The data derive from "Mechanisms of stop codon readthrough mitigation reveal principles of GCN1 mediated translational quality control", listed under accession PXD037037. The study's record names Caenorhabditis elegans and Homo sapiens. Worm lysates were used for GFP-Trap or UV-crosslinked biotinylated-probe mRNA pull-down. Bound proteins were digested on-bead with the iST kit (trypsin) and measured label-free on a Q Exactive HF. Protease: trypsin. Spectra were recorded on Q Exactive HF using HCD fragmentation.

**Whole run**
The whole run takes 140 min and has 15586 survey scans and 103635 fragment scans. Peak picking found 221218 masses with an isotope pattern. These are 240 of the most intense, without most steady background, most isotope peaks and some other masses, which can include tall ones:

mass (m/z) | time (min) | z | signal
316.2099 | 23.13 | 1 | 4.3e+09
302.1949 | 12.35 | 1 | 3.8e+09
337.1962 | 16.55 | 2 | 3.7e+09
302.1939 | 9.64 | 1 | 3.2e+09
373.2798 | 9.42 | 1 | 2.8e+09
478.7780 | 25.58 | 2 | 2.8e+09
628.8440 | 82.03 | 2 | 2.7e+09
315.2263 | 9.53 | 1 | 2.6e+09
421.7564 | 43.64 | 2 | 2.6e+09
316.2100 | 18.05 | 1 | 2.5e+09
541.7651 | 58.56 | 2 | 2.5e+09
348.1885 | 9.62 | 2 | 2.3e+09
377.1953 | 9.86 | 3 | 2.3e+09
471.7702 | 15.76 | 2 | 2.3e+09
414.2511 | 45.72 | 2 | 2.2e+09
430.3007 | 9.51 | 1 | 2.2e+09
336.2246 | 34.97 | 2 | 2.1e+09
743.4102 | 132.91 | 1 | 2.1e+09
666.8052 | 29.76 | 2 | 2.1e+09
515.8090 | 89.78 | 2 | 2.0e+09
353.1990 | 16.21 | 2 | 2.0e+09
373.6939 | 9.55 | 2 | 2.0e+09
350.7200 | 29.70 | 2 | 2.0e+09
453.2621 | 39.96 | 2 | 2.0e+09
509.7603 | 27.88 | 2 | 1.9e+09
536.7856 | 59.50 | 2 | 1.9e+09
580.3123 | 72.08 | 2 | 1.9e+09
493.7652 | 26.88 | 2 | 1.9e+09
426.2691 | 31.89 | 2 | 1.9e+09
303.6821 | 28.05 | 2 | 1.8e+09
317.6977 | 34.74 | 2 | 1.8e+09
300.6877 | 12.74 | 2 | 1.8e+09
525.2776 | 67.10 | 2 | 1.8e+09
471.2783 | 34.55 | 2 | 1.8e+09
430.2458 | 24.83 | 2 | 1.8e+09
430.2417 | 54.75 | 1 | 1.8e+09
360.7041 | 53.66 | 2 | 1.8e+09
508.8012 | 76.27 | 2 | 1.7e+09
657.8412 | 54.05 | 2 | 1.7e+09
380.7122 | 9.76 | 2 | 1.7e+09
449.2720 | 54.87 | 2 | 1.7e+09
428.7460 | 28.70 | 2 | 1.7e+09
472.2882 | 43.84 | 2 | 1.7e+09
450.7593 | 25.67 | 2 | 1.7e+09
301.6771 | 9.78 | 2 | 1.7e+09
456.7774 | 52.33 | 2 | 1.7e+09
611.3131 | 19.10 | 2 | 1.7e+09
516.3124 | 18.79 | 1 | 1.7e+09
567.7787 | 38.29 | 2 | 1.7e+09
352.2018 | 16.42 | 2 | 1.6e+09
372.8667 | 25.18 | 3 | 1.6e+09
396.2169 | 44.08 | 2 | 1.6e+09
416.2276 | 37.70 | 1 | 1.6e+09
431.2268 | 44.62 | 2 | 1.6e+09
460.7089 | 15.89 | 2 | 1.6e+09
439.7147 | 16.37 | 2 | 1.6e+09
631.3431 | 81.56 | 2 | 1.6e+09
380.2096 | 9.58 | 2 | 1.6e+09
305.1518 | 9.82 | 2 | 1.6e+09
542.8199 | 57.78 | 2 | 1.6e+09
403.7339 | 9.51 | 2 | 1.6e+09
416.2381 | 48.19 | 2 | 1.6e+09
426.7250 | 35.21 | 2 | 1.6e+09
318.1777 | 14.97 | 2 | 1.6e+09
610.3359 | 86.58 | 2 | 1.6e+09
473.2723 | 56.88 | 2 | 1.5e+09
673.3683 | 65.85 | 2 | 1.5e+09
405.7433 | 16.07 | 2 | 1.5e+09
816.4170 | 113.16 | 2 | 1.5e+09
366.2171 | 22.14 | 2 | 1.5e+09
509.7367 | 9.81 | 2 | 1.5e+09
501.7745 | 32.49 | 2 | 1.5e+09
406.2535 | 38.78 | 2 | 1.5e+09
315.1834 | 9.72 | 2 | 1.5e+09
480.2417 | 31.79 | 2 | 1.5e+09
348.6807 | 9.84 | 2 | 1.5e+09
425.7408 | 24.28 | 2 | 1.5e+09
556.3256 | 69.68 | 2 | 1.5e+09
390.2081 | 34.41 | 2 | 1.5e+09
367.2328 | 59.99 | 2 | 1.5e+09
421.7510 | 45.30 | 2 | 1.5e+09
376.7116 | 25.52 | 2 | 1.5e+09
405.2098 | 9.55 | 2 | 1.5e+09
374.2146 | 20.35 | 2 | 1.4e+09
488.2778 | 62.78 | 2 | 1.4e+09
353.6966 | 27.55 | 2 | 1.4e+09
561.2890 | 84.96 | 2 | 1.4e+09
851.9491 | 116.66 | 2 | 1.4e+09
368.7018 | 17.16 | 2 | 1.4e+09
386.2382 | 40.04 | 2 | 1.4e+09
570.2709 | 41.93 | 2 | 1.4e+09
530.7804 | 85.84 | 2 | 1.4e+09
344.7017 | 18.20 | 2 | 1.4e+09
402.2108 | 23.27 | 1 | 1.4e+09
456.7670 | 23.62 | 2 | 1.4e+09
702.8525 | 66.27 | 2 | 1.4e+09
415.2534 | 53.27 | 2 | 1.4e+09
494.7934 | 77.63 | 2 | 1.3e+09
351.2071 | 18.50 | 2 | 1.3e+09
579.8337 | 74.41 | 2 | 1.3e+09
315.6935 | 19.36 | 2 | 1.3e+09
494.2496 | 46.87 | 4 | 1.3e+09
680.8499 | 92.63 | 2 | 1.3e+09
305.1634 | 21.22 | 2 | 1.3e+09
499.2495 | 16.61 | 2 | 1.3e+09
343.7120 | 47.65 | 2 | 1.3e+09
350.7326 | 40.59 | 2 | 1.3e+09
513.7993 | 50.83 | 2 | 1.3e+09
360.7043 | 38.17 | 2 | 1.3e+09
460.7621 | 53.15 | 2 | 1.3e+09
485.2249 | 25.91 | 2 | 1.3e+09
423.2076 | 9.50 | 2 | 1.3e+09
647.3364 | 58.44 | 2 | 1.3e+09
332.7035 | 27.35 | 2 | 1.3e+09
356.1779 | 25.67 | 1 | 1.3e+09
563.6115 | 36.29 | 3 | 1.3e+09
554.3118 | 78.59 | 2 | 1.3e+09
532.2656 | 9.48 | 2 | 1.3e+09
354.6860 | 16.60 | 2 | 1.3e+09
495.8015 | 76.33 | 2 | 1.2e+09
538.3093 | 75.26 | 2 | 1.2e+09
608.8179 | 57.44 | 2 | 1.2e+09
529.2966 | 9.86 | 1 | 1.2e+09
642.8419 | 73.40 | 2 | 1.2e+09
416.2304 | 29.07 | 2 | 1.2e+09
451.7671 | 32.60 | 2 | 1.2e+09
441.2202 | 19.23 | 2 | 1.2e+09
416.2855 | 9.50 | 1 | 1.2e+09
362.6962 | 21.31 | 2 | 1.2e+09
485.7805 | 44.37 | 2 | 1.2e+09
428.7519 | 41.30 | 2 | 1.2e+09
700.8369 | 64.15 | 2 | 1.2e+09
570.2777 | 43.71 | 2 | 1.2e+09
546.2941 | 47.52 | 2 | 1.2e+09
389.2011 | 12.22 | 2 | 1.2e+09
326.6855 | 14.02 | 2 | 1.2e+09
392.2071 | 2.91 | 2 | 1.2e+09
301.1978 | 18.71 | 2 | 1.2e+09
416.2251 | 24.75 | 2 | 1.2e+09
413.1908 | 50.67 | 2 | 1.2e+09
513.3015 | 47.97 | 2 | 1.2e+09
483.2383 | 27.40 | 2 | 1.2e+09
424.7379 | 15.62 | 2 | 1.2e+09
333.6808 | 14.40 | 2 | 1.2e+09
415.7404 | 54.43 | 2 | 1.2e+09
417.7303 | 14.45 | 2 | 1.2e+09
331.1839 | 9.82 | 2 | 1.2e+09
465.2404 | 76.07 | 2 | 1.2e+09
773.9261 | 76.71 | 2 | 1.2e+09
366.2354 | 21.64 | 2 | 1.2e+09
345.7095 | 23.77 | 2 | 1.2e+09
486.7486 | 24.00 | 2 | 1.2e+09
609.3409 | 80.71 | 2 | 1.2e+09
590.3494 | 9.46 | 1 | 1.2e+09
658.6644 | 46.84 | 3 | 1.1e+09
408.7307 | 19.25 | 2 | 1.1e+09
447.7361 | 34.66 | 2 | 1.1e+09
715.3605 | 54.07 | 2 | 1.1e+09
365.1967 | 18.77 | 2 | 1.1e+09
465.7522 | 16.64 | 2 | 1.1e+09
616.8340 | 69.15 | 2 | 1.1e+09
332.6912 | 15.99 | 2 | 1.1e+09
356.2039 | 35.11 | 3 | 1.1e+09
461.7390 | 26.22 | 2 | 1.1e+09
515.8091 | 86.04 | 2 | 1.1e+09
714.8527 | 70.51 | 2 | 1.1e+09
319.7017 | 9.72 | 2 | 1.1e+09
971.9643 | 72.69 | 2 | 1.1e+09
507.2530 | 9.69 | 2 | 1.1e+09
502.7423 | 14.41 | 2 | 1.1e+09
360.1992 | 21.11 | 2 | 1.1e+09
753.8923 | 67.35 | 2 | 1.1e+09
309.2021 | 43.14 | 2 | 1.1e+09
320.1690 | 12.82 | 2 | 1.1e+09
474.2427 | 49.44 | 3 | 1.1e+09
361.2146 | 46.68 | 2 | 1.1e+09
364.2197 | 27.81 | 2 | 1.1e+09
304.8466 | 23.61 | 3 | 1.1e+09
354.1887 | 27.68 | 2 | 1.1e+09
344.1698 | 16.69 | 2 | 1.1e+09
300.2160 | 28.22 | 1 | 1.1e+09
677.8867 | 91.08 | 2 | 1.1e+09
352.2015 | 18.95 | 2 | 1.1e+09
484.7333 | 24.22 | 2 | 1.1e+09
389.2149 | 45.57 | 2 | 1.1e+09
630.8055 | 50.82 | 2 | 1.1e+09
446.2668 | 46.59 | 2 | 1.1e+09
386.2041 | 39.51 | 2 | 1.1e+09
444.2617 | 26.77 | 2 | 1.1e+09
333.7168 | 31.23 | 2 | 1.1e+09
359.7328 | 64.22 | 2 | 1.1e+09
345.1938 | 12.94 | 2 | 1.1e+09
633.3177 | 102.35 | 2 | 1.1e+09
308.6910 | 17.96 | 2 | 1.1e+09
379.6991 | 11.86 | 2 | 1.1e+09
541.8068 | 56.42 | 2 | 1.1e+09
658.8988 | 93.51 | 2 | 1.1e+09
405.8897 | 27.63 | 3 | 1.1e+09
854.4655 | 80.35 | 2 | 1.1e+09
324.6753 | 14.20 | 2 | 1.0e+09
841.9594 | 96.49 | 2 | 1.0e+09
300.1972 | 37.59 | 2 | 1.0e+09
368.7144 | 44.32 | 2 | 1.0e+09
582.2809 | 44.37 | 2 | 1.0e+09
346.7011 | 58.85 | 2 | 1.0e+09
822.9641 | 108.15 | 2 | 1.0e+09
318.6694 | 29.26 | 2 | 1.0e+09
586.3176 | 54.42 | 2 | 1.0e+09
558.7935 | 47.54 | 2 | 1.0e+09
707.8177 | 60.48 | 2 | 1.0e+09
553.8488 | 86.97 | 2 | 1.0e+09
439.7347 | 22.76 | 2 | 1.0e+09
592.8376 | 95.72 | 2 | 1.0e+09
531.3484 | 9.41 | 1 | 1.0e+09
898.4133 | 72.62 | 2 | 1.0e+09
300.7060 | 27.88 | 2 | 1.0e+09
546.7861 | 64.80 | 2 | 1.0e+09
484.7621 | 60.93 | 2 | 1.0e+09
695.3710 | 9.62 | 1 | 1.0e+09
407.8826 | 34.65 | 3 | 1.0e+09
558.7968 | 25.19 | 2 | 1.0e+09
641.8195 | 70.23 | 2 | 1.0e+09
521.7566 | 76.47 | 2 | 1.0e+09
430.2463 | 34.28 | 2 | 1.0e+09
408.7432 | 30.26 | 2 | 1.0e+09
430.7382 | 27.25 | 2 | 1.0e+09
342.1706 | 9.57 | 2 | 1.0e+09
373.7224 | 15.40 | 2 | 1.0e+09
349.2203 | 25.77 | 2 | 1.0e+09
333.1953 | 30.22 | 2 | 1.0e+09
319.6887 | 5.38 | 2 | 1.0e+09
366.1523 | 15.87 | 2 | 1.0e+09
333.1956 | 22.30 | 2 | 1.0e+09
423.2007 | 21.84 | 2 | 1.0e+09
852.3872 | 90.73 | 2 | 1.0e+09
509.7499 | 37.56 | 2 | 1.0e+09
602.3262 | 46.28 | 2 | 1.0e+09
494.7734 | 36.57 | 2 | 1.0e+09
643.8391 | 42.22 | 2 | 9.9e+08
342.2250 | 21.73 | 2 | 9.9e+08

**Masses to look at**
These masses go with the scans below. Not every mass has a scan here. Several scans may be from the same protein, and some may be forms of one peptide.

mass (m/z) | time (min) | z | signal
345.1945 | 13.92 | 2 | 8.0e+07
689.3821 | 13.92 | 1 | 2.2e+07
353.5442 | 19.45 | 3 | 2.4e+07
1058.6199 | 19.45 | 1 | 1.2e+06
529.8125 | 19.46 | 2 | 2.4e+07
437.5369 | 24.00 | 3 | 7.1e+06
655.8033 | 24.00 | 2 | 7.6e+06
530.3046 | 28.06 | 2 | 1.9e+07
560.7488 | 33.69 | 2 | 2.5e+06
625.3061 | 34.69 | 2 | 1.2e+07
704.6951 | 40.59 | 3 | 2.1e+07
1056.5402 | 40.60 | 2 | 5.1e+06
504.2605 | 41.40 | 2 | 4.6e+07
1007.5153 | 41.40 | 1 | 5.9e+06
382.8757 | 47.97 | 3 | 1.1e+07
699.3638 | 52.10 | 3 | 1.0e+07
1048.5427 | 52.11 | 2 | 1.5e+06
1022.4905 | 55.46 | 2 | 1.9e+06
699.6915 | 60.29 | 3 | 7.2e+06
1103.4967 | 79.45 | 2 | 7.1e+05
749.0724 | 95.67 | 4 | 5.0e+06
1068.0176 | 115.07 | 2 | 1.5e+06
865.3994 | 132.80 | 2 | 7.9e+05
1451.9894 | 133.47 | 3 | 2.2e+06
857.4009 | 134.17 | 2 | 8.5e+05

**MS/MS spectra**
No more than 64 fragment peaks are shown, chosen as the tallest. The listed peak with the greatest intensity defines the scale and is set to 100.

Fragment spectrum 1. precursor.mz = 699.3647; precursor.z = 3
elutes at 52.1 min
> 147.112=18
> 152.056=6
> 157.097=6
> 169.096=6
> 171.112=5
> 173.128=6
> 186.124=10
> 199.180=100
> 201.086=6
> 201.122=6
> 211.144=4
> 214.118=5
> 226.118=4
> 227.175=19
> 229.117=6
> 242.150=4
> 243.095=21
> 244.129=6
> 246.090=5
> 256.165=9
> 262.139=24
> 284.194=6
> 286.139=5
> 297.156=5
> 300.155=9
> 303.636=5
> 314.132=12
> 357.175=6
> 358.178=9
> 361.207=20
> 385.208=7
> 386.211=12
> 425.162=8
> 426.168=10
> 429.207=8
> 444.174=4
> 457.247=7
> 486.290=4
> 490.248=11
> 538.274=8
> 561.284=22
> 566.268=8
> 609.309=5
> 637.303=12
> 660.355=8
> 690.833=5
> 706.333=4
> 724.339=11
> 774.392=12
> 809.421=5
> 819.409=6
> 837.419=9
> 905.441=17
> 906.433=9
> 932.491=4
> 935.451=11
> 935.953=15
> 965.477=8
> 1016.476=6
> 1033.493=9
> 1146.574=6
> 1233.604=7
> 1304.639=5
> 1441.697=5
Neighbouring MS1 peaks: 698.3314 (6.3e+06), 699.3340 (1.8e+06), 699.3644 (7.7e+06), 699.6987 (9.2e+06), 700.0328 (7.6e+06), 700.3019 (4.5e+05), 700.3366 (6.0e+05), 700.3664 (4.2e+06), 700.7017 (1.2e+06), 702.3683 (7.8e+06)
Proposed sequence: IIGAK(cam)DHASIQMNVAEVDK - 65%; or IIGAKDH(cam)ASIQMNVAEVDK - 5%
Fragment annotation, assuming the first: 147.11 [y1]; 262.14 [y2]; 361.21 [y3]; 490.25 [y4]; 561.28 [y5]; 660.36 [y6]; 774.39 [y7]; 905.44 [y8]; 1033.49 [y9]; 1146.57 [y10]; 1233.60 [y11]; 1304.64 [y12]; 1441.70 [y13]; 935.45 [y17++]; 227.18 [b2]; 284.19 [b3]; 244.13 [y2-H2O]; 1016.48 [y9-NH3]; 932.49 [b9-H2O]; 199.18 [a2]; 171.11 [IG internal]; 173.13 [SI-CO internal]; 186.12 [NV-CO internal]; 201.09 [AE internal]; 201.12 [SI internal]; 214.12 [NV internal]; 229.12 [EV internal]; 242.15 [IQ internal]; 246.09 [MN internal]; 300.16 [VAE internal]; 429.21 [GAK(cam)D internal]; 935.95 [y17++ iso1]

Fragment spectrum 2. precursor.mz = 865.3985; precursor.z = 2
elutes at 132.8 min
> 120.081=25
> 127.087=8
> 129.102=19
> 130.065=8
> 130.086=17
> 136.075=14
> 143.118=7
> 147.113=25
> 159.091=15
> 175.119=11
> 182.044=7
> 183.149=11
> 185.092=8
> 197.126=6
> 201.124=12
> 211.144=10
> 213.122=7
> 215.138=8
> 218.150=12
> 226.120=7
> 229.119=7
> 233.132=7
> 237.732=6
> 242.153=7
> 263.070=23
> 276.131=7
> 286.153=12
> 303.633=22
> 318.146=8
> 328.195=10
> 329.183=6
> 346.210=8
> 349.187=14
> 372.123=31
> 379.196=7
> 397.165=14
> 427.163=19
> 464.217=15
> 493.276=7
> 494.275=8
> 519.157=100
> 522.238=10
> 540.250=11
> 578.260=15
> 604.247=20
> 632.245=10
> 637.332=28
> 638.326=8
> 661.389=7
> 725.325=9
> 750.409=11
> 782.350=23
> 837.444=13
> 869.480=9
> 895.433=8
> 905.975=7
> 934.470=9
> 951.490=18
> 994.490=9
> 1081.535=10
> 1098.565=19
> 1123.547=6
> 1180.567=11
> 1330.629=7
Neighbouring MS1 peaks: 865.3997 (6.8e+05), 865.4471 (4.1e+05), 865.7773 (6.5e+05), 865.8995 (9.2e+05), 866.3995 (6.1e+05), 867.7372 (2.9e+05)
Proposed sequence: C(pyrocam)LDM(ox)IFNSIGSFQAK - 70%
Fragment annotation: 147.11 [y1]; 218.15 [y2]; 346.21 [y3]; 493.28 [y4]; 637.33 [y6]; 750.41 [y7]; 837.44 [y8]; 951.49 [y9]; 1098.57 [y10]; 372.12 [b3]; 519.16 [b4]; 632.25 [b5]; 129.10 [y1-H2O]; 130.09 [y1-NH3]; 201.12 [y2-NH3]; 328.20 [y3-H2O]; 329.18 [y3-NH3]; 934.47 [y9-NH3]; 1081.54 [y10-NH3]; 604.25 [a5]; 229.12 [LD internal]; 263.07 [DM(ox) internal]; 522.24 [M(ox)IFN internal]; 120.08 [imm. F]

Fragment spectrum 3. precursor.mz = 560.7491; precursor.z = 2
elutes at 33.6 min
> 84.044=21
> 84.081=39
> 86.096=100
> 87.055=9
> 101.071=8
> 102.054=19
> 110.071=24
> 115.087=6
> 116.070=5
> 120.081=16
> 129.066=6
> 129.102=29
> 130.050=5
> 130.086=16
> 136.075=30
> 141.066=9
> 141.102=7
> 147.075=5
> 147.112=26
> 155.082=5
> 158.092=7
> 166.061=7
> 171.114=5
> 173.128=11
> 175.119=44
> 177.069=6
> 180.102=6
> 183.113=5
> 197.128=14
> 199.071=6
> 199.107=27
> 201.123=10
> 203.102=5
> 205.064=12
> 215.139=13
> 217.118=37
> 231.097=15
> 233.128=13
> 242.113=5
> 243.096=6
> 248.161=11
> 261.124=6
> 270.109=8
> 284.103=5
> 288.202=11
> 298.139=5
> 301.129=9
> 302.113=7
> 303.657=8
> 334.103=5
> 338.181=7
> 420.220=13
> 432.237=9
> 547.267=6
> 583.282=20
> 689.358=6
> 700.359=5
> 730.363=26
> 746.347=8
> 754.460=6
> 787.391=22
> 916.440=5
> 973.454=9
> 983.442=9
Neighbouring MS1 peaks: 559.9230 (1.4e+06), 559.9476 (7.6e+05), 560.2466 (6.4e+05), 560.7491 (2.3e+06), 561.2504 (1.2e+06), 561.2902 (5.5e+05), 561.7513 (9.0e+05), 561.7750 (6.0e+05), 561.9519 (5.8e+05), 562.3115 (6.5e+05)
Proposed sequence: M(ox)GESD(-h2o)DSILR - 40%; or M(ox)GESDD(-h2o)SILR - 40%; or M(ox)GESDDS(-h2o)ILR - 10%
Fragment annotation, assuming the first: 175.12 [y1]; 288.20 [y2]; 700.36 [y6]; 787.39 [y7]; 916.44 [y8]; 973.45 [y9]; 205.06 [b2]; 334.10 [b3]; 158.09 [y1-NH3]; 141.07 [b2-CH4SO]; 270.11 [b3-CH4SO]; 177.07 [a2]; 84.04 [imm. E-H2O]; 86.10 [imm. L/I]; 102.05 [imm. E]

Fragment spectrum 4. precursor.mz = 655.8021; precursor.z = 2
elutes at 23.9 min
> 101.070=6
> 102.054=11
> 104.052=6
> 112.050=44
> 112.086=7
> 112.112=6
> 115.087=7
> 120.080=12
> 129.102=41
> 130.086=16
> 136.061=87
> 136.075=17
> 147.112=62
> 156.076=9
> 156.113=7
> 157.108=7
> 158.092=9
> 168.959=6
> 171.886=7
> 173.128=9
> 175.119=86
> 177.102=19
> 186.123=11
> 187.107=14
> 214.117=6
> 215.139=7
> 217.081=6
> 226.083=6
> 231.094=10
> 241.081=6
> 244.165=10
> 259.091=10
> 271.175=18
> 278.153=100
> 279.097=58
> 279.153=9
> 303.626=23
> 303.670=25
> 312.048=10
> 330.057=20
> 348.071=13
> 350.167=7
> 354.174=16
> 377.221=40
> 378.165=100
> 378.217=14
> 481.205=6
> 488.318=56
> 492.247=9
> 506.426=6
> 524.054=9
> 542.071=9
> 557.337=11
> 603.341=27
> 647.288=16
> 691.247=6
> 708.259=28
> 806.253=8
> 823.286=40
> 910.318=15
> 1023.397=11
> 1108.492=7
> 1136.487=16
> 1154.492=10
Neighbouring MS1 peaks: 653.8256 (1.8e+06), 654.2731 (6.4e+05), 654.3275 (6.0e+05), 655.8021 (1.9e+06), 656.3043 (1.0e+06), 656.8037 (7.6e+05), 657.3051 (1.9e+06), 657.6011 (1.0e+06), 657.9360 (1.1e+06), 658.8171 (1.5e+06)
Proposed sequence: RM(diox)GESDDSILR - 85%
Fragment annotation: 175.12 [y1]; 488.32 [y4]; 603.34 [y5]; 1154.49 [y10]; 708.26 [b6]; 823.29 [b7]; 910.32 [b8]; 1023.40 [b9]; 1136.49 [b10]; 157.11 [y1-H2O]; 158.09 [y1-NH3]; 271.18 [y2-NH3]; 806.25 [b7-NH3]; 1108.49 [a10]; 647.29 [prec-NH3++]; 102.05 [imm. E]; 104.05 [imm. M]; 112.09 [imm. R-NH3]

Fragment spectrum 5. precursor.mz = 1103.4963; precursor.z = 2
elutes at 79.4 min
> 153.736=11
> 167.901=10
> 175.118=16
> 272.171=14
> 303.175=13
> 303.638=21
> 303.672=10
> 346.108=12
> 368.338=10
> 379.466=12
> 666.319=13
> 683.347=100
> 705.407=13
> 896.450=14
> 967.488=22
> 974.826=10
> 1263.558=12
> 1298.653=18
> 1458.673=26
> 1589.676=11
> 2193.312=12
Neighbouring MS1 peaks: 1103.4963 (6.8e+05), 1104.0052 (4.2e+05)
Proposed sequence: EM(ox)SADVVC(cam)MSLANVPPGEQR - 90%
Fragment annotation: 175.12 [y1]; 303.18 [y2]; 683.35 [y6]; 896.45 [y8]; 967.49 [y9]; 1298.65 [y12]; 1458.67 [y13]; 666.32 [y6-NH3]; 346.11 [b3-H2O]

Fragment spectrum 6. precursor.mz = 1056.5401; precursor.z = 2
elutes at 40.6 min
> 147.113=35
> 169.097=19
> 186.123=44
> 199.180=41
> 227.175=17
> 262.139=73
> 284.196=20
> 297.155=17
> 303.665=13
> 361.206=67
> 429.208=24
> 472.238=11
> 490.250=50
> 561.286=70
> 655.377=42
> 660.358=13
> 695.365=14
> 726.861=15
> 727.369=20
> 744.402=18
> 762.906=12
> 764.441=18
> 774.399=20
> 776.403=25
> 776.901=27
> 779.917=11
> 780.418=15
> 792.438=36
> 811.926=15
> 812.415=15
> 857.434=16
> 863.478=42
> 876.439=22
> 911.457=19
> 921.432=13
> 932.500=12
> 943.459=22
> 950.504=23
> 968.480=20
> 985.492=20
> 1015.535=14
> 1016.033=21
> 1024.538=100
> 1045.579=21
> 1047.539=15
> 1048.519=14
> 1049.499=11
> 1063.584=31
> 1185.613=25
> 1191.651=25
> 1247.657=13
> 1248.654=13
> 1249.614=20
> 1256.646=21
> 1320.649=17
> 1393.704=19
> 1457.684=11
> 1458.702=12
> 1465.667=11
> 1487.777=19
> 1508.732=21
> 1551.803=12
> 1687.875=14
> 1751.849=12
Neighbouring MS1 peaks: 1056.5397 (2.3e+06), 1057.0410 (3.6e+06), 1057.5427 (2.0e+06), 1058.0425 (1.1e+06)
Proposed sequence: IIGAK(cam)DHASIQM(ox)NVAEVDK - 70%
Fragment annotation: 147.11 [y1]; 262.14 [y2]; 361.21 [y3]; 490.25 [y4]; 561.29 [y5]; 660.36 [y6]; 774.40 [y7]; 921.43 [y8]; 1049.50 [y9]; 1249.61 [y11]; 1320.65 [y12]; 1457.68 [y13]; 943.46 [y17++]; 227.18 [b2]; 284.20 [b3]; 655.38 [b6]; 792.44 [b7]; 863.48 [b8]; 950.50 [b9]; 1063.58 [b10]; 1191.65 [b11]; 726.86 [b13++]; 1551.80 [b14]; 776.40 [b14++]; 811.93 [b15++]; 1751.85 [b16]; 876.44 [b16++]; 472.24 [y4-H2O]; 857.43 [y8-CH4SO]; 985.49 [y9-CH4SO]; 1185.61 [y11-CH4SO]; 1256.65 [y12-CH4SO]; 1393.70 [y13-CH4SO]; 1508.73 [y14-CH4SO]; 911.46 [y17-CH4SO++]; 932.50 [b9-H2O]; 1045.58 [b10-H2O]; 1687.88 [b16-CH4SO]; 199.18 [a2]; 764.44 [a7]; 1024.54 [prec-CH4SO++]; 1047.54 [prec-H2O++]; 429.21 [GAK(cam)D internal]; 727.37 [b13++ iso1]; 776.90 [b14++ iso1]

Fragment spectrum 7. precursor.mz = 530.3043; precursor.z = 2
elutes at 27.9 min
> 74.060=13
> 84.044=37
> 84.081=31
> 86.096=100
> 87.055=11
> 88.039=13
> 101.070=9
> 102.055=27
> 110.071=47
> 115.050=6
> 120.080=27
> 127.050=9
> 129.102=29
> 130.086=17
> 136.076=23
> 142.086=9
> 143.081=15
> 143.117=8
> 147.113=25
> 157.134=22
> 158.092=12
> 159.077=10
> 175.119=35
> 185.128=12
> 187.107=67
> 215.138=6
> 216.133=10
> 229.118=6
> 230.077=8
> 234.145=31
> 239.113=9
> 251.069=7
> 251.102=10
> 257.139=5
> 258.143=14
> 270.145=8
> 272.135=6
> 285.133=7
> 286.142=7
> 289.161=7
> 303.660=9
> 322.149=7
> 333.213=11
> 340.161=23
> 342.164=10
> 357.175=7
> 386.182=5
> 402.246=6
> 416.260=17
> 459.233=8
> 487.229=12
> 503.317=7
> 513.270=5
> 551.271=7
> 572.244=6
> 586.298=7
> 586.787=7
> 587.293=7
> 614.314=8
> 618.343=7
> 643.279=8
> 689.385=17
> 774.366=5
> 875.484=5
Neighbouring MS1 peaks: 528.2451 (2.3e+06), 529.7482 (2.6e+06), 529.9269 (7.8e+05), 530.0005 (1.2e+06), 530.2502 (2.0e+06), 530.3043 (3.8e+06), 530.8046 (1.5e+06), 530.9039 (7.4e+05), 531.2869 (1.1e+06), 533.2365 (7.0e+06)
Proposed sequence: LAK(cm)ADGIVSK - 75%
Fragment annotation: 147.11 [y1]; 234.15 [y2]; 333.21 [y3]; 503.32 [y5]; 618.34 [y6]; 689.39 [y7]; 875.48 [y8]; 185.13 [b2]; 614.31 [b6]; 129.10 [y1-H2O]; 130.09 [y1-NH3]; 216.13 [y2-H2O]; 270.15 [b5-H2O++]; 157.13 [a2]; 357.18 [ADGI internal]; 84.08 [imm. K-NH3]; 86.10 [imm. L/I]; 88.04 [imm. D]

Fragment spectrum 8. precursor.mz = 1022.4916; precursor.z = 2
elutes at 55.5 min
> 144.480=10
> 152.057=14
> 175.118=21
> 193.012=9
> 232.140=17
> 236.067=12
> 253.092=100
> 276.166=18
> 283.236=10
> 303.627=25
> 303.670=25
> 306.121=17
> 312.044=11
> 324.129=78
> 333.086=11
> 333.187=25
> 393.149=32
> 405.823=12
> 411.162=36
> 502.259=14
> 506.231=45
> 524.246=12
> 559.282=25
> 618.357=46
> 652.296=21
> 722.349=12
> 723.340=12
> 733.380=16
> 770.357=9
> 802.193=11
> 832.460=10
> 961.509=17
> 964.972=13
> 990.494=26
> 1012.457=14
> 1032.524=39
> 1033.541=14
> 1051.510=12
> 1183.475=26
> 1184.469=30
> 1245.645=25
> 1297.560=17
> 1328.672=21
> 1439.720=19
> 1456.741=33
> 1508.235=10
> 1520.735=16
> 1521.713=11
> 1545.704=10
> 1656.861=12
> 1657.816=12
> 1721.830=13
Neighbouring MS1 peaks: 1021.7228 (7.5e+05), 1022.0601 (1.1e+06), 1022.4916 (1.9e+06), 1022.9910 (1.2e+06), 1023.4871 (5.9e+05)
Proposed sequence: DHASIQM(ox)NVAEVDK(cm)VTGR - 75%
Fragment annotation: 175.12 [y1]; 232.14 [y2]; 333.19 [y3]; 618.36 [y5]; 733.38 [y6]; 832.46 [y7]; 961.51 [y8]; 1032.52 [y9]; 1245.65 [y11]; 1520.74 [y13]; 964.97 [y17++]; 253.09 [b2]; 324.13 [b3]; 411.16 [b4]; 524.25 [b5]; 652.30 [b6]; 1012.46 [b9]; 1328.67 [y12-CH4SO]; 1456.74 [y13-CH4SO]; 1656.86 [y15-CH4SO]; 306.12 [b3-H2O]; 393.15 [b4-H2O]; 506.23 [b5-H2O]; 990.49 [prec-CH4SO++]

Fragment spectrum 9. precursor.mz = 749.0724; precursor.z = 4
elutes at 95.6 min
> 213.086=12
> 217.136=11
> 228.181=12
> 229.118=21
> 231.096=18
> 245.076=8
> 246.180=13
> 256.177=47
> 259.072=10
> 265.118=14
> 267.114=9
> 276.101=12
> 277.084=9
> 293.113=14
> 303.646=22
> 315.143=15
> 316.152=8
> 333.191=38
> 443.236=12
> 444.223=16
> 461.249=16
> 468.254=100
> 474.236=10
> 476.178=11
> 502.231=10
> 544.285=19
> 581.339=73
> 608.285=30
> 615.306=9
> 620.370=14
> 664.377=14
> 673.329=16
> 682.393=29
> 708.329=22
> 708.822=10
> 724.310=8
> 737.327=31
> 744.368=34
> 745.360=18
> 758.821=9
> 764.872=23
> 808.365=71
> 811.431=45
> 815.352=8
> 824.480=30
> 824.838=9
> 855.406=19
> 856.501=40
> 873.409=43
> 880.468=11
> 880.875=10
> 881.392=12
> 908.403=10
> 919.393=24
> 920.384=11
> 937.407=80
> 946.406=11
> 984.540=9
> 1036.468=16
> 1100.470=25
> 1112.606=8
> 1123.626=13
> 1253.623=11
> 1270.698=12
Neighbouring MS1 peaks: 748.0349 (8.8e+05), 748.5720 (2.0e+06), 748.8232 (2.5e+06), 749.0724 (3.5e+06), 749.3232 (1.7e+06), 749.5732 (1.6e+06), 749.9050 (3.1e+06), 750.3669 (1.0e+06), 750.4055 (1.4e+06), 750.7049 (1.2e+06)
Proposed sequence: RVPDITECKEEDIMCMYEAEM(ox)QWK - 99%
Fragment annotation: 333.19 [y2]; 461.25 [y3]; 608.29 [y4]; 737.33 [y5]; 808.37 [y6]; 937.41 [y7]; 1100.47 [y8]; 946.41 [y23+++]; 256.18 [b2]; 468.25 [b4]; 581.34 [b5]; 682.39 [b6]; 811.43 [b7]; 708.33 [b12++]; 764.87 [b13++]; 443.24 [y3-H2O]; 444.22 [y3-NH3]; 544.29 [y4-CH4SO]; 673.33 [y5-CH4SO]; 744.37 [y6-CH4SO]; 873.41 [y7-CH4SO]; 919.39 [y7-H2O]; 920.38 [y7-NH3]; 1036.47 [y8-CH4SO]; 664.38 [b6-H2O]; 228.18 [a2]; 213.09 [PD internal]; 229.12 [DI internal]; 231.10 [TE internal]; 245.08 [ED internal]; 259.07 [EM(ox)-H2O internal]; 265.12 [YE-CO internal]; 276.10 [M(ox)Q internal]; 277.08 [EM(ox) internal]; 293.11 [YE internal]; 315.14 [QW internal]; 476.18 [AEM(ox)Q internal]

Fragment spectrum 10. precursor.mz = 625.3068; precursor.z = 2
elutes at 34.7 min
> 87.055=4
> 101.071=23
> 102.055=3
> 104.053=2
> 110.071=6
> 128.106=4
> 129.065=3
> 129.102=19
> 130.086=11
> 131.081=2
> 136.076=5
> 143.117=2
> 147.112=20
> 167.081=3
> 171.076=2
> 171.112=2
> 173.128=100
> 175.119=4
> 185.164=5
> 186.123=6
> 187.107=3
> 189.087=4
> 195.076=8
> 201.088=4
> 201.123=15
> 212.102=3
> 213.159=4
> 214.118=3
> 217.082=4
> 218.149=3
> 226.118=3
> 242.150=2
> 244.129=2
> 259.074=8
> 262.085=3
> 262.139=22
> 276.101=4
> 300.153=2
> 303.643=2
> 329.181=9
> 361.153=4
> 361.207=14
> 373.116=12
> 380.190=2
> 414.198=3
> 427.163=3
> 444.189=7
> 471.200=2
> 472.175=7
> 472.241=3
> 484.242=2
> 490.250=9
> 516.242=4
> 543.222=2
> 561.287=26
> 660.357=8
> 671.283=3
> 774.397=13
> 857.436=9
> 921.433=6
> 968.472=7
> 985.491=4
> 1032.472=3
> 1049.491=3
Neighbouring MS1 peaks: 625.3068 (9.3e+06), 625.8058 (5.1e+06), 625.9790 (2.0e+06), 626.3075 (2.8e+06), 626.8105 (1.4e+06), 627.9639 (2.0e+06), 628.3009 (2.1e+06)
Proposed sequence: SIQM(ox)NVAEVDK - 99%
Fragment annotation: 147.11 [y1]; 262.14 [y2]; 361.21 [y3]; 490.25 [y4]; 561.29 [y5]; 660.36 [y6]; 774.40 [y7]; 921.43 [y8]; 1049.49 [y9]; 201.12 [b2]; 329.18 [b3]; 129.10 [y1-H2O]; 130.09 [y1-NH3]; 244.13 [y2-H2O]; 472.24 [y4-H2O]; 857.44 [y8-CH4SO]; 985.49 [y9-CH4SO]; 1032.47 [y9-NH3]; 516.24 [y9-H2O++]; 173.13 [a2]; 143.12 [VA-CO internal]; 171.11 [VA internal]; 186.12 [NV-CO internal]; 201.09 [AE internal]; 214.12 [NV internal]; 242.15 [IQ internal]; 262.09 [M(ox)N internal]; 276.10 [QM(ox) internal]; 300.15 [VAE internal]; 361.15 [M(ox)NV internal]; 414.20 [NVAE internal]; 87.06 [imm. N]; 101.07 [imm. Q]; 102.06 [imm. E]; 104.05 [imm. M]

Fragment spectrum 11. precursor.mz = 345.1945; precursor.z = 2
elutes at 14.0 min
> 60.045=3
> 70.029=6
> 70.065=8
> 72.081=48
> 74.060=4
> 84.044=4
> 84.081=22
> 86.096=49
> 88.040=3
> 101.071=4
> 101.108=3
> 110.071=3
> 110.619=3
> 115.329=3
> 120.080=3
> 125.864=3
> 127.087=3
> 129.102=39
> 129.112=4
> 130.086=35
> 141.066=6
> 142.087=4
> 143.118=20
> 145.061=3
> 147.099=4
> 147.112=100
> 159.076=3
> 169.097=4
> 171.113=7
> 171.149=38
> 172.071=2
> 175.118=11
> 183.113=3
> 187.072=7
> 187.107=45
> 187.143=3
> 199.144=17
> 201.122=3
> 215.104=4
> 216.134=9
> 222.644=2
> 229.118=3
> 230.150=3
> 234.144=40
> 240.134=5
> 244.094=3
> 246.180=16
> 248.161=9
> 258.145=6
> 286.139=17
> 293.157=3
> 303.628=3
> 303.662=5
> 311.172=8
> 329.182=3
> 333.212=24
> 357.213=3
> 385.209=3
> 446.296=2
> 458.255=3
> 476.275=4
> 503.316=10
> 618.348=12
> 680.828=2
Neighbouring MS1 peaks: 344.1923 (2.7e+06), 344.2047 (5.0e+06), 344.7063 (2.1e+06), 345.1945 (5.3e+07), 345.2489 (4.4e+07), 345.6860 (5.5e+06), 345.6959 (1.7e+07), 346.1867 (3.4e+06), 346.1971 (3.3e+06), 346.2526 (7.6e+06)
Proposed sequence: ADGIVSK - 99%
Fragment annotation: 147.11 [y1]; 234.14 [y2]; 333.21 [y3]; 446.30 [y4]; 503.32 [y5]; 618.35 [y6]; 187.07 [b2]; 244.09 [b3]; 129.10 [y1-H2O]; 130.09 [y1-NH3]; 216.13 [y2-H2O]; 159.08 [a2]; 143.12 [GI-CO internal]; 169.10 [VS-H2O internal]; 171.11 [GI internal]; 187.11 [VS internal]; 286.14 [DGI internal]; 357.21 [GIVS internal]; 385.21 [DGIV internal]; 60.05 [imm. S]; 72.08 [imm. V]; 84.08 [imm. K-NH3]; 86.10 [imm. L/I]; 88.04 [imm. D]; 101.11 [imm. K]

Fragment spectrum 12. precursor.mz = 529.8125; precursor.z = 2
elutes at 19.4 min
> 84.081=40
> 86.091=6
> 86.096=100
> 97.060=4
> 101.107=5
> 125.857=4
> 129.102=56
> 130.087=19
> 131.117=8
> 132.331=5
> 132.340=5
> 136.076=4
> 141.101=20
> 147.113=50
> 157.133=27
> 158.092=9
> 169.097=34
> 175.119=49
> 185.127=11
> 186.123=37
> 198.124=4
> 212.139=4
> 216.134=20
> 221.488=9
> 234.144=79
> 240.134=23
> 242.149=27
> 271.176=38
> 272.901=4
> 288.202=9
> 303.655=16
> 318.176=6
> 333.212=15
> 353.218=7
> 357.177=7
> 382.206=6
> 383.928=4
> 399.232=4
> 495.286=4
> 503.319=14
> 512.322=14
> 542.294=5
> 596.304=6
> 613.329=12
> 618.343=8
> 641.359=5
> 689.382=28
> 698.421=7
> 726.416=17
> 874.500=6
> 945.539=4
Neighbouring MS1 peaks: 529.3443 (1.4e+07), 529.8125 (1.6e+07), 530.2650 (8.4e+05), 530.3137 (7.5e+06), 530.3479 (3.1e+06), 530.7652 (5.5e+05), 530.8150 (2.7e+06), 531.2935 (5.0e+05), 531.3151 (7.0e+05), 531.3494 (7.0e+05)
Relative to scan 11, this peptide measures about 369.24 Da heavier. The peaks in common include that scan's y1, y2, y3, y5 and y6. Moved by the same mass: that scan's b3 to 613.33 (b6 here).
Proposed sequence: LAK(cam)ADGIVSK - 90%
Fragment annotation: 147.11 [y1]; 234.14 [y2]; 333.21 [y3]; 503.32 [y5]; 618.34 [y6]; 689.38 [y7]; 874.50 [y8]; 945.54 [y9]; 185.13 [b2]; 613.33 [b6]; 726.42 [b7]; 129.10 [y1-H2O]; 130.09 [y1-NH3]; 216.13 [y2-H2O]; 353.22 [b3-NH3]; 596.30 [b6-NH3]; 157.13 [a2]; 698.42 [a7]; 357.18 [ADGI internal]; 84.08 [imm. K-NH3]; 86.10 [imm. L/I]; 101.11 [imm. K]

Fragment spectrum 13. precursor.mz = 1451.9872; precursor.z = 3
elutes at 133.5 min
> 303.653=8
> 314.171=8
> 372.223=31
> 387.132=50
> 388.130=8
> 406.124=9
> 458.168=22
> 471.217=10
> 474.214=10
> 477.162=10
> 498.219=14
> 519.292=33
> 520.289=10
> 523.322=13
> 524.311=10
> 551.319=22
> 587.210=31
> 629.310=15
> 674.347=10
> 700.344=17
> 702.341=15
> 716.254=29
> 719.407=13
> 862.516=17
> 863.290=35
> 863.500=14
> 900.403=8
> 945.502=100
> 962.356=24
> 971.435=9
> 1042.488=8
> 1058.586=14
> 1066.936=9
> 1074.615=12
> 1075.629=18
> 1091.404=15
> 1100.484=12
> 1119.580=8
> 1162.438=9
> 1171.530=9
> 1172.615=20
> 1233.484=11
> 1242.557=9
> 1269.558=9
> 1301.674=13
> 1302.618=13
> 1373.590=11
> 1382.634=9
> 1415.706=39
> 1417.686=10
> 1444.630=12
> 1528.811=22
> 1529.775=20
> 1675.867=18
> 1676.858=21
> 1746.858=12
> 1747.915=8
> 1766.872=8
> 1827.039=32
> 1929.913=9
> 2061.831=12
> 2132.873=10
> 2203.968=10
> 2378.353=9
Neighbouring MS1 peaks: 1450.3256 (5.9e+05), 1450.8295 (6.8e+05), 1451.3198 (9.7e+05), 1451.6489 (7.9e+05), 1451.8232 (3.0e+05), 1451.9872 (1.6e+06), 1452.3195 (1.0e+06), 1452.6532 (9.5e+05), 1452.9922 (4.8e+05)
Proposed sequence: QQM(ox)AEEMVEAAGEDERELAAEMAAAFLNENLPESIFGAPK with an M+1 precursor - 90%
Fragment annotation: 372.22 [y4]; 519.29 [y5]; 719.41 [y7]; 945.50 [y9]; 1058.59 [y10]; 1301.67 [y12]; 1415.71 [y13]; 1528.81 [y14]; 1675.87 [y15]; 387.13 [b3-NH3]; 458.17 [b4-NH3]; 587.21 [b5-NH3]; 716.25 [b6-NH3]; 314.17 [ELA internal]; 471.22 [LNEN internal]; 477.16 [M(ox)AEE internal]; 1676.86 [y15 iso1]

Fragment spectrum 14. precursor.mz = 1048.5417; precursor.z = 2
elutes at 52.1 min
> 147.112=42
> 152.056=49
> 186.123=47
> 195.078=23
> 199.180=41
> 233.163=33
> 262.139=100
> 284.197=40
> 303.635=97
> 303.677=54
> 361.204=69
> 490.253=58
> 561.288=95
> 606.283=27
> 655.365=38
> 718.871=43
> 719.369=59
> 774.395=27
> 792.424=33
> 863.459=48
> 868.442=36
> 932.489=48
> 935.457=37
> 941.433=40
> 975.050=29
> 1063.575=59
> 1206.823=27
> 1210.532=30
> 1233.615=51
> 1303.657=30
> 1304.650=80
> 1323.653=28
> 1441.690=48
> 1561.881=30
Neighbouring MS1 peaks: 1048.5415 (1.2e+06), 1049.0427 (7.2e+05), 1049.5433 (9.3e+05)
Against scan 10, the neutral mass is about 846.47 Da heavier. Shared peaks include that scan's y1, y2, y3, y4, y5 and y7.
Proposed sequence: IIGAK(cam)DHASIQMNVAEVDK - 70%
Fragment annotation: 147.11 [y1]; 262.14 [y2]; 361.20 [y3]; 490.25 [y4]; 561.29 [y5]; 774.40 [y7]; 1233.62 [y11]; 1304.65 [y12]; 1441.69 [y13]; 935.46 [y17++]; 284.20 [b3]; 655.37 [b6]; 792.42 [b7]; 863.46 [b8]; 1063.58 [b10]; 718.87 [b13++]; 868.44 [b16++]; 932.49 [b9-H2O]; 199.18 [a2]; 719.37 [b13++ iso1]

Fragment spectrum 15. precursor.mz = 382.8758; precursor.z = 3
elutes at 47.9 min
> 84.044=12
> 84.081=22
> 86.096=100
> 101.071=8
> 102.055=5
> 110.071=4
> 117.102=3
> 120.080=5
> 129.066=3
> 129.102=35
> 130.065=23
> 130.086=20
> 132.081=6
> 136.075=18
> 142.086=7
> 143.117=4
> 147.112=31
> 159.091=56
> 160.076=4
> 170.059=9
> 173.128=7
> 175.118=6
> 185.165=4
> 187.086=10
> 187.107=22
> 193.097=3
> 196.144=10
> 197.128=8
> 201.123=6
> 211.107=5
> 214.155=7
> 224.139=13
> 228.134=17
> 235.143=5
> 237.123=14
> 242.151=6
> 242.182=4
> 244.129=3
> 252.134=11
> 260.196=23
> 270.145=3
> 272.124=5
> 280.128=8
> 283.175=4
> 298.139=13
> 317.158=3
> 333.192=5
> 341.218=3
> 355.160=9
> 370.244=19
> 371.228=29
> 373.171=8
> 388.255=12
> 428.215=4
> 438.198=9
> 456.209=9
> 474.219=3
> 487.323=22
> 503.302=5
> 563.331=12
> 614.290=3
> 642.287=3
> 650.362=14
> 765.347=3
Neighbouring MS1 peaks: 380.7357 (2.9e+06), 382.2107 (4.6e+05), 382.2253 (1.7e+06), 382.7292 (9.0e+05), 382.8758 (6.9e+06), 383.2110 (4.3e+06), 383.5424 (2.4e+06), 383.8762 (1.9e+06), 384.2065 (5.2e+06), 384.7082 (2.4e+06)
Proposed sequence: EK(cm)GTWVQLK - 75%
Fragment annotation: 147.11 [y1]; 260.20 [y2]; 388.26 [y3]; 487.32 [y4]; 373.17 [b3]; 187.09 [b3++]; 474.22 [b4]; 129.10 [y1-H2O]; 130.09 [y1-NH3]; 370.24 [y3-H2O]; 371.23 [y3-NH3]; 298.14 [b2-H2O]; 355.16 [b3-H2O]; 456.21 [b4-H2O]; 642.29 [b5-H2O]; 102.06 [a1]; 214.16 [QL-CO internal]; 228.13 [VQ internal]; 242.15 [QL internal]; 244.13 [K(cm)G internal]; 341.22 [VQL internal]; 84.04 [imm. E-H2O]; 84.08 [imm. K-NH3]; 86.10 [imm. L/I]; 101.07 [imm. Q]; 159.09 [imm. W]

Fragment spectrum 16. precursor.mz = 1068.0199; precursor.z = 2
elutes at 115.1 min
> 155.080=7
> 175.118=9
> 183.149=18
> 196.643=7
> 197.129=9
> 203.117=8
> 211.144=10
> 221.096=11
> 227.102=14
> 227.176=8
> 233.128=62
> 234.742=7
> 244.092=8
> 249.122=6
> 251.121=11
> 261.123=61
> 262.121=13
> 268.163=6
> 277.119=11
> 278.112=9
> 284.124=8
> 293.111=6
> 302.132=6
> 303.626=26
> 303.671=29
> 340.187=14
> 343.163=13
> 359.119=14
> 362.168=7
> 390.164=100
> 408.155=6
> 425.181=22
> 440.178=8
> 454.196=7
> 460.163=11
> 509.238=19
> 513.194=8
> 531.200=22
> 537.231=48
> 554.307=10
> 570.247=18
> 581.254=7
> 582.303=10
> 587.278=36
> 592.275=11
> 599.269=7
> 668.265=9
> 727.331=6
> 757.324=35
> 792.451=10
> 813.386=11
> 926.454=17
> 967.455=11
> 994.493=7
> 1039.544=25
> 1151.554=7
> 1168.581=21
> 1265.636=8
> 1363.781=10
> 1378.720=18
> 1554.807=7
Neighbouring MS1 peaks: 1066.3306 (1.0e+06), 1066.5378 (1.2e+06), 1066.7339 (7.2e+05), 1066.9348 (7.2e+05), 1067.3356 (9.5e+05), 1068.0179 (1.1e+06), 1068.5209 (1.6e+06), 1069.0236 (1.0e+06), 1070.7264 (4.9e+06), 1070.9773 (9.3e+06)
Proposed sequence: TNGK(cam)EPELLEPIPYEFMA - 30%; or (cam)-TNGKEPELLEPIPYEFMA - 5%
Fragment annotation, assuming the first: 221.10 [y2]; 757.32 [y6]; 967.46 [y8]; 587.28 [b5]; 813.39 [b7]; 926.45 [b8]; 1039.54 [b9]; 1168.58 [b10]; 1265.64 [b11]; 1378.72 [b12]; 570.25 [b5-NH3]; 1151.55 [b10-NH3]; 340.19 [PEL internal]; 390.16 [PYE internal]; 440.18 [YEF internal]; 537.23 [PYEF internal]

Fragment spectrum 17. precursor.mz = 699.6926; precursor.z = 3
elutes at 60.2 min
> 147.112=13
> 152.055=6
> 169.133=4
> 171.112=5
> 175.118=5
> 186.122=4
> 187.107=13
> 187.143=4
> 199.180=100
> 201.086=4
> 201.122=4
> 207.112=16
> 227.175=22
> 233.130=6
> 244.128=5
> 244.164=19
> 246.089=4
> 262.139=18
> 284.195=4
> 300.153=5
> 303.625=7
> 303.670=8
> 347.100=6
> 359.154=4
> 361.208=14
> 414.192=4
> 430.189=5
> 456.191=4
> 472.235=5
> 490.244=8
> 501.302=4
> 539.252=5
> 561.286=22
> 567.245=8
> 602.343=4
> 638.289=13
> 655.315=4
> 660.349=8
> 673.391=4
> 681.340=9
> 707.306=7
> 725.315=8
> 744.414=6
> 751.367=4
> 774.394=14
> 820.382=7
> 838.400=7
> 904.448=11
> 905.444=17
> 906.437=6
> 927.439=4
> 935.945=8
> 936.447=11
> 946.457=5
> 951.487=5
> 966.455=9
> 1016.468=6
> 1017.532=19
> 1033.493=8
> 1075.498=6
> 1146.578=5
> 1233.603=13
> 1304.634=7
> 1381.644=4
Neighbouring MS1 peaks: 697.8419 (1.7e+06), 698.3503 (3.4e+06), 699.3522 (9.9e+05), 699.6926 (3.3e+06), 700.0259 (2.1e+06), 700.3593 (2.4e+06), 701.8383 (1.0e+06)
Against scan 10, the neutral mass is about 847.46 Da heavier. Recurring here: that scan's y1, y2, y3, y4, y5, y6 and y7.
Proposed sequence: IIGAK(cm)DHASIQMNVAEVDK - 70%
Fragment annotation: 147.11 [y1]; 262.14 [y2]; 361.21 [y3]; 490.24 [y4]; 561.29 [y5]; 660.35 [y6]; 774.39 [y7]; 905.44 [y8]; 1033.49 [y9]; 1146.58 [y10]; 1233.60 [y11]; 1304.63 [y12]; 935.95 [y17++]; 227.18 [b2]; 284.20 [b3]; 951.49 [b9]; 244.13 [y2-H2O]; 472.24 [y4-H2O]; 1016.47 [y9-NH3]; 927.44 [y17-NH3++]; 199.18 [a2]; 171.11 [IG internal]; 201.09 [AE internal]; 201.12 [SI internal]; 246.09 [MN internal]; 300.15 [VAE internal]; 430.19 [GAK(cm)D internal]; 936.45 [y17++ iso1]

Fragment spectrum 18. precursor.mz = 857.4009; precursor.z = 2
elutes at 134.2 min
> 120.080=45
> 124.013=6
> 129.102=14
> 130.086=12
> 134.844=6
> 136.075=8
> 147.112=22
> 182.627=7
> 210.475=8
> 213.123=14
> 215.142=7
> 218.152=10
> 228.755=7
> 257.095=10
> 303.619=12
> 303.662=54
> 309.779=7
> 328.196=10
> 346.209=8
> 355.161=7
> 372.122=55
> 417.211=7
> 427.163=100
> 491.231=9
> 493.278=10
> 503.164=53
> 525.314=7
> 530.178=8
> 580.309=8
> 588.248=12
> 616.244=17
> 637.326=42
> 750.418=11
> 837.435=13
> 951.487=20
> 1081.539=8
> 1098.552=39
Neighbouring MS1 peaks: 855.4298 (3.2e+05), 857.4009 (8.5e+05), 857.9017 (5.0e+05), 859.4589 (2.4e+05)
Proposed sequence: C(pyrocam)LDMIFNSIGSFQAK - 75%
Fragment annotation: 147.11 [y1]; 218.15 [y2]; 346.21 [y3]; 493.28 [y4]; 580.31 [y5]; 637.33 [y6]; 750.42 [y7]; 837.44 [y8]; 951.49 [y9]; 1098.55 [y10]; 257.10 [b2]; 372.12 [b3]; 503.16 [b4]; 616.24 [b5]; 129.10 [y1-H2O]; 130.09 [y1-NH3]; 328.20 [y3-H2O]; 1081.54 [y10-NH3]; 588.25 [a5]; 120.08 [imm. F]

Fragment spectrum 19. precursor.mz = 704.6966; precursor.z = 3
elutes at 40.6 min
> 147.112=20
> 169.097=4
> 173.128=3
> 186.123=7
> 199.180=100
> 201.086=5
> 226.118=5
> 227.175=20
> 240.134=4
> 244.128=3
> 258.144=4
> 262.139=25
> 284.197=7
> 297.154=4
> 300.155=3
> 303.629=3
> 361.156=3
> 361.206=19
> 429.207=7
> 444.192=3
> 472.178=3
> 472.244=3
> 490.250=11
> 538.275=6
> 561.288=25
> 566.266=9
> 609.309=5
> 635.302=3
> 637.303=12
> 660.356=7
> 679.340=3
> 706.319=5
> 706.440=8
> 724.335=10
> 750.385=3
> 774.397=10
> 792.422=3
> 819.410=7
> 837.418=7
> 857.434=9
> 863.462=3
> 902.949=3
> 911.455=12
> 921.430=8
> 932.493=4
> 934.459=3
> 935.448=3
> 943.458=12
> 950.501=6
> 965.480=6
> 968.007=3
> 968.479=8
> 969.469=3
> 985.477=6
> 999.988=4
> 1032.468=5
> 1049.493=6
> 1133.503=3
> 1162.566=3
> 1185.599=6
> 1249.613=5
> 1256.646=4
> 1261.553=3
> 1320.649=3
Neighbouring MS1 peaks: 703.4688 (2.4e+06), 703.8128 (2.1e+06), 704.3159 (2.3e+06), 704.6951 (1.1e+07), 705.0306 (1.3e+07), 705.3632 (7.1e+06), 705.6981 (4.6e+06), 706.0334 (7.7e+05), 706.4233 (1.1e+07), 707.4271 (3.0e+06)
Compared with scan 10, this peptide measures about 862.47 Da heavier. The peaks in common include scan 10's y2, y3, y4, y5, y6, y7, y8 and y9.
Proposed sequence: IIGAK(cam)DHASIQM(ox)NVAEVDK - 55%; or IIGAKDH(cam)ASIQM(ox)NVAEVDK - 15%
Fragment annotation, assuming the first: 147.11 [y1]; 262.14 [y2]; 361.21 [y3]; 490.25 [y4]; 561.29 [y5]; 660.36 [y6]; 774.40 [y7]; 921.43 [y8]; 1049.49 [y9]; 1162.57 [y10]; 1249.61 [y11]; 1320.65 [y12]; 943.46 [y17++]; 999.99 [y18++]; 227.18 [b2]; 284.20 [b3]; 792.42 [b7]; 863.46 [b8]; 950.50 [b9]; 244.13 [y2-H2O]; 472.24 [y4-H2O]; 857.43 [y8-CH4SO]; 1032.47 [y9-NH3]; 1256.65 [y12-CH4SO]; 911.46 [y17-CH4SO++]; 934.46 [y17-H2O++]; 932.49 [b9-H2O]; 199.18 [a2]; 201.09 [AE internal]; 300.16 [VAE internal]; 361.16 [M(ox)NV internal]; 429.21 [GAK(cam)D internal]

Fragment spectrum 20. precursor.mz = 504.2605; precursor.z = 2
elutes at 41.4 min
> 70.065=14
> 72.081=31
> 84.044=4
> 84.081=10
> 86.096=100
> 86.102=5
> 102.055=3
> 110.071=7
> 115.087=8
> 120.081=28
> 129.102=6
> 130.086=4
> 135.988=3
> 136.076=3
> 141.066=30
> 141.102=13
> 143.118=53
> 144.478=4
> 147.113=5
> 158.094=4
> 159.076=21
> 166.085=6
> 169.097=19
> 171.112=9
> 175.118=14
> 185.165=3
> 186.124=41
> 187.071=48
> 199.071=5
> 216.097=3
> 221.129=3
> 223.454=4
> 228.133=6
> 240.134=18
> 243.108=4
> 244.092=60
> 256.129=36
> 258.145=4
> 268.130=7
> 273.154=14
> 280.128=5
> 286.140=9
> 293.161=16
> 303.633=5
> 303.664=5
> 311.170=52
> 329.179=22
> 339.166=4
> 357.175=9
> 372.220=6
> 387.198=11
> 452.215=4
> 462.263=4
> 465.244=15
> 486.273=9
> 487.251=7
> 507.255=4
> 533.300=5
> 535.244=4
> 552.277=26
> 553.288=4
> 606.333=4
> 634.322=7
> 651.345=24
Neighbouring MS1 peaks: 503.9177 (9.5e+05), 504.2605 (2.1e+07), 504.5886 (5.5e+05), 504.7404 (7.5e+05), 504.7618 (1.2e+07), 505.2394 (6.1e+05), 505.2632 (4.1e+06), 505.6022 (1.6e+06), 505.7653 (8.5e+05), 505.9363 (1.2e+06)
Relative to scan 11, this peptide measures about 318.13 Da heavier. Recurring here: scan 11's b2 and b3. Moved by the same mass: that scan's y1 to 465.24 (y3 here), y2 to 552.28 (y4 here), y3 to 651.35 (y5 here).
Proposed sequence: ADGIVSK(cam)NF - 90%
Fragment annotation: 166.09 [y1]; 280.13 [y2]; 465.24 [y3]; 552.28 [y4]; 651.35 [y5]; 187.07 [b2]; 244.09 [b3]; 357.18 [b4]; 535.24 [y4-NH3]; 268.13 [y4-NH3++]; 634.32 [y5-NH3]; 339.17 [b4-H2O]; 159.08 [a2]; 216.10 [a3]; 329.18 [a4]; 143.12 [GI-CO internal]; 171.11 [GI internal]; 273.15 [SK(cam) internal]; 286.14 [DGI internal]; 372.22 [VSK(cam) internal]; 387.20 [SK(cam)N internal]; 72.08 [imm. V]; 86.10 [imm. L/I]; 120.08 [imm. F]

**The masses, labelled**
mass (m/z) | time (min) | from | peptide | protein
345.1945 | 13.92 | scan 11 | ADGIVSK | RPS21
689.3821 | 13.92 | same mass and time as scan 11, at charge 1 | ADGIVSK | RPS21
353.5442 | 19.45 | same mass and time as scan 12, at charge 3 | LAK(cam)ADGIVSK | RPS21
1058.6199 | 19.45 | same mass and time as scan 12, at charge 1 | LAK(cam)ADGIVSK | RPS21
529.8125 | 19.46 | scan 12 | LAK(cam)ADGIVSK | RPS21
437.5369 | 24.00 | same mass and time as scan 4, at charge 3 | RM(diox)GESDDSILR | RPS21
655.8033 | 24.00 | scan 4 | RM(diox)GESDDSILR | RPS21
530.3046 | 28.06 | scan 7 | LAK(cm)ADGIVSK (uncertain) | RPS21, if the peptide is right
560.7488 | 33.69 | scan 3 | M(ox)GESD(-h2o)DSILR (site uncertain) | RPS21
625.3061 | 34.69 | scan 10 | SIQM(ox)NVAEVDK | RPS21
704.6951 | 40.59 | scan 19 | IIGAK(cam)DHASIQM(ox)NVAEVDK (uncertain) | RPS21, if the peptide is right
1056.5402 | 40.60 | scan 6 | IIGAK(cam)DHASIQM(ox)NVAEVDK (uncertain) | RPS21, if the peptide is right
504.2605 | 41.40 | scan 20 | ADGIVSK(cam)NF | RPS21
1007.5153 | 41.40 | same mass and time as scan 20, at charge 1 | ADGIVSK(cam)NF | RPS21
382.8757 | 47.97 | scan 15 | EK(cm)GTWVQLK (uncertain) | RPL21, if the peptide is right
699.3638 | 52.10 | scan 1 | IIGAK(cam)DHASIQMNVAEVDK (uncertain) | RPS21, if the peptide is right
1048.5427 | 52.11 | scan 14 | IIGAK(cam)DHASIQMNVAEVDK (uncertain) | RPS21, if the peptide is right
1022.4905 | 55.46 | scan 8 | DHASIQM(ox)NVAEVDK(cm)VTGR (uncertain) | RPS21, if the peptide is right
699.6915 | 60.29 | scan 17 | IIGAK(cm)DHASIQMNVAEVDK (uncertain) | RPS21, if the peptide is right
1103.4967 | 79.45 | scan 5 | EM(ox)SADVVC(cam)MSLANVPPGEQR | SF3B3
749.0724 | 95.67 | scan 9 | RVPDITECKEEDIMCMYEAEM(ox)QWK | NDUFB10
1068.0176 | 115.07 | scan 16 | TNGK(cam)EPELLEPIPYEFMA (only a guess) | RPL21, if the peptide is right
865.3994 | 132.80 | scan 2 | C(pyrocam)LDM(ox)IFNSIGSFQAK (uncertain) | KIF23, if the peptide is right
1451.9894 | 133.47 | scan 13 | QQM(ox)AEEMVEAAGEDERELAAEMAAAFLNENLPESIFGAPK with an M+1 precursor | SF3B3
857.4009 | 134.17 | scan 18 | C(pyrocam)LDMIFNSIGSFQAK (uncertain) | KIF23, if the peptide is right

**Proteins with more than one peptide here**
- Scans 3, 4, 10, 11, 12 and 20: 6 peptides of Small ribosomal subunit protein eS21 (RPS21, P63220, Homo sapiens). These scans cover residues 31-41 and 61-83 of its 83 residues. Scans 1, 6, 7, 8, 14, 17 and 19 may belong here too.
- Scans 5 and 13: 2 peptides of Splicing factor 3B subunit 3 (SF3B3, Q15393, Homo sapiens). These scans cover residues 582-601 and 817-856 of its 1217 residues.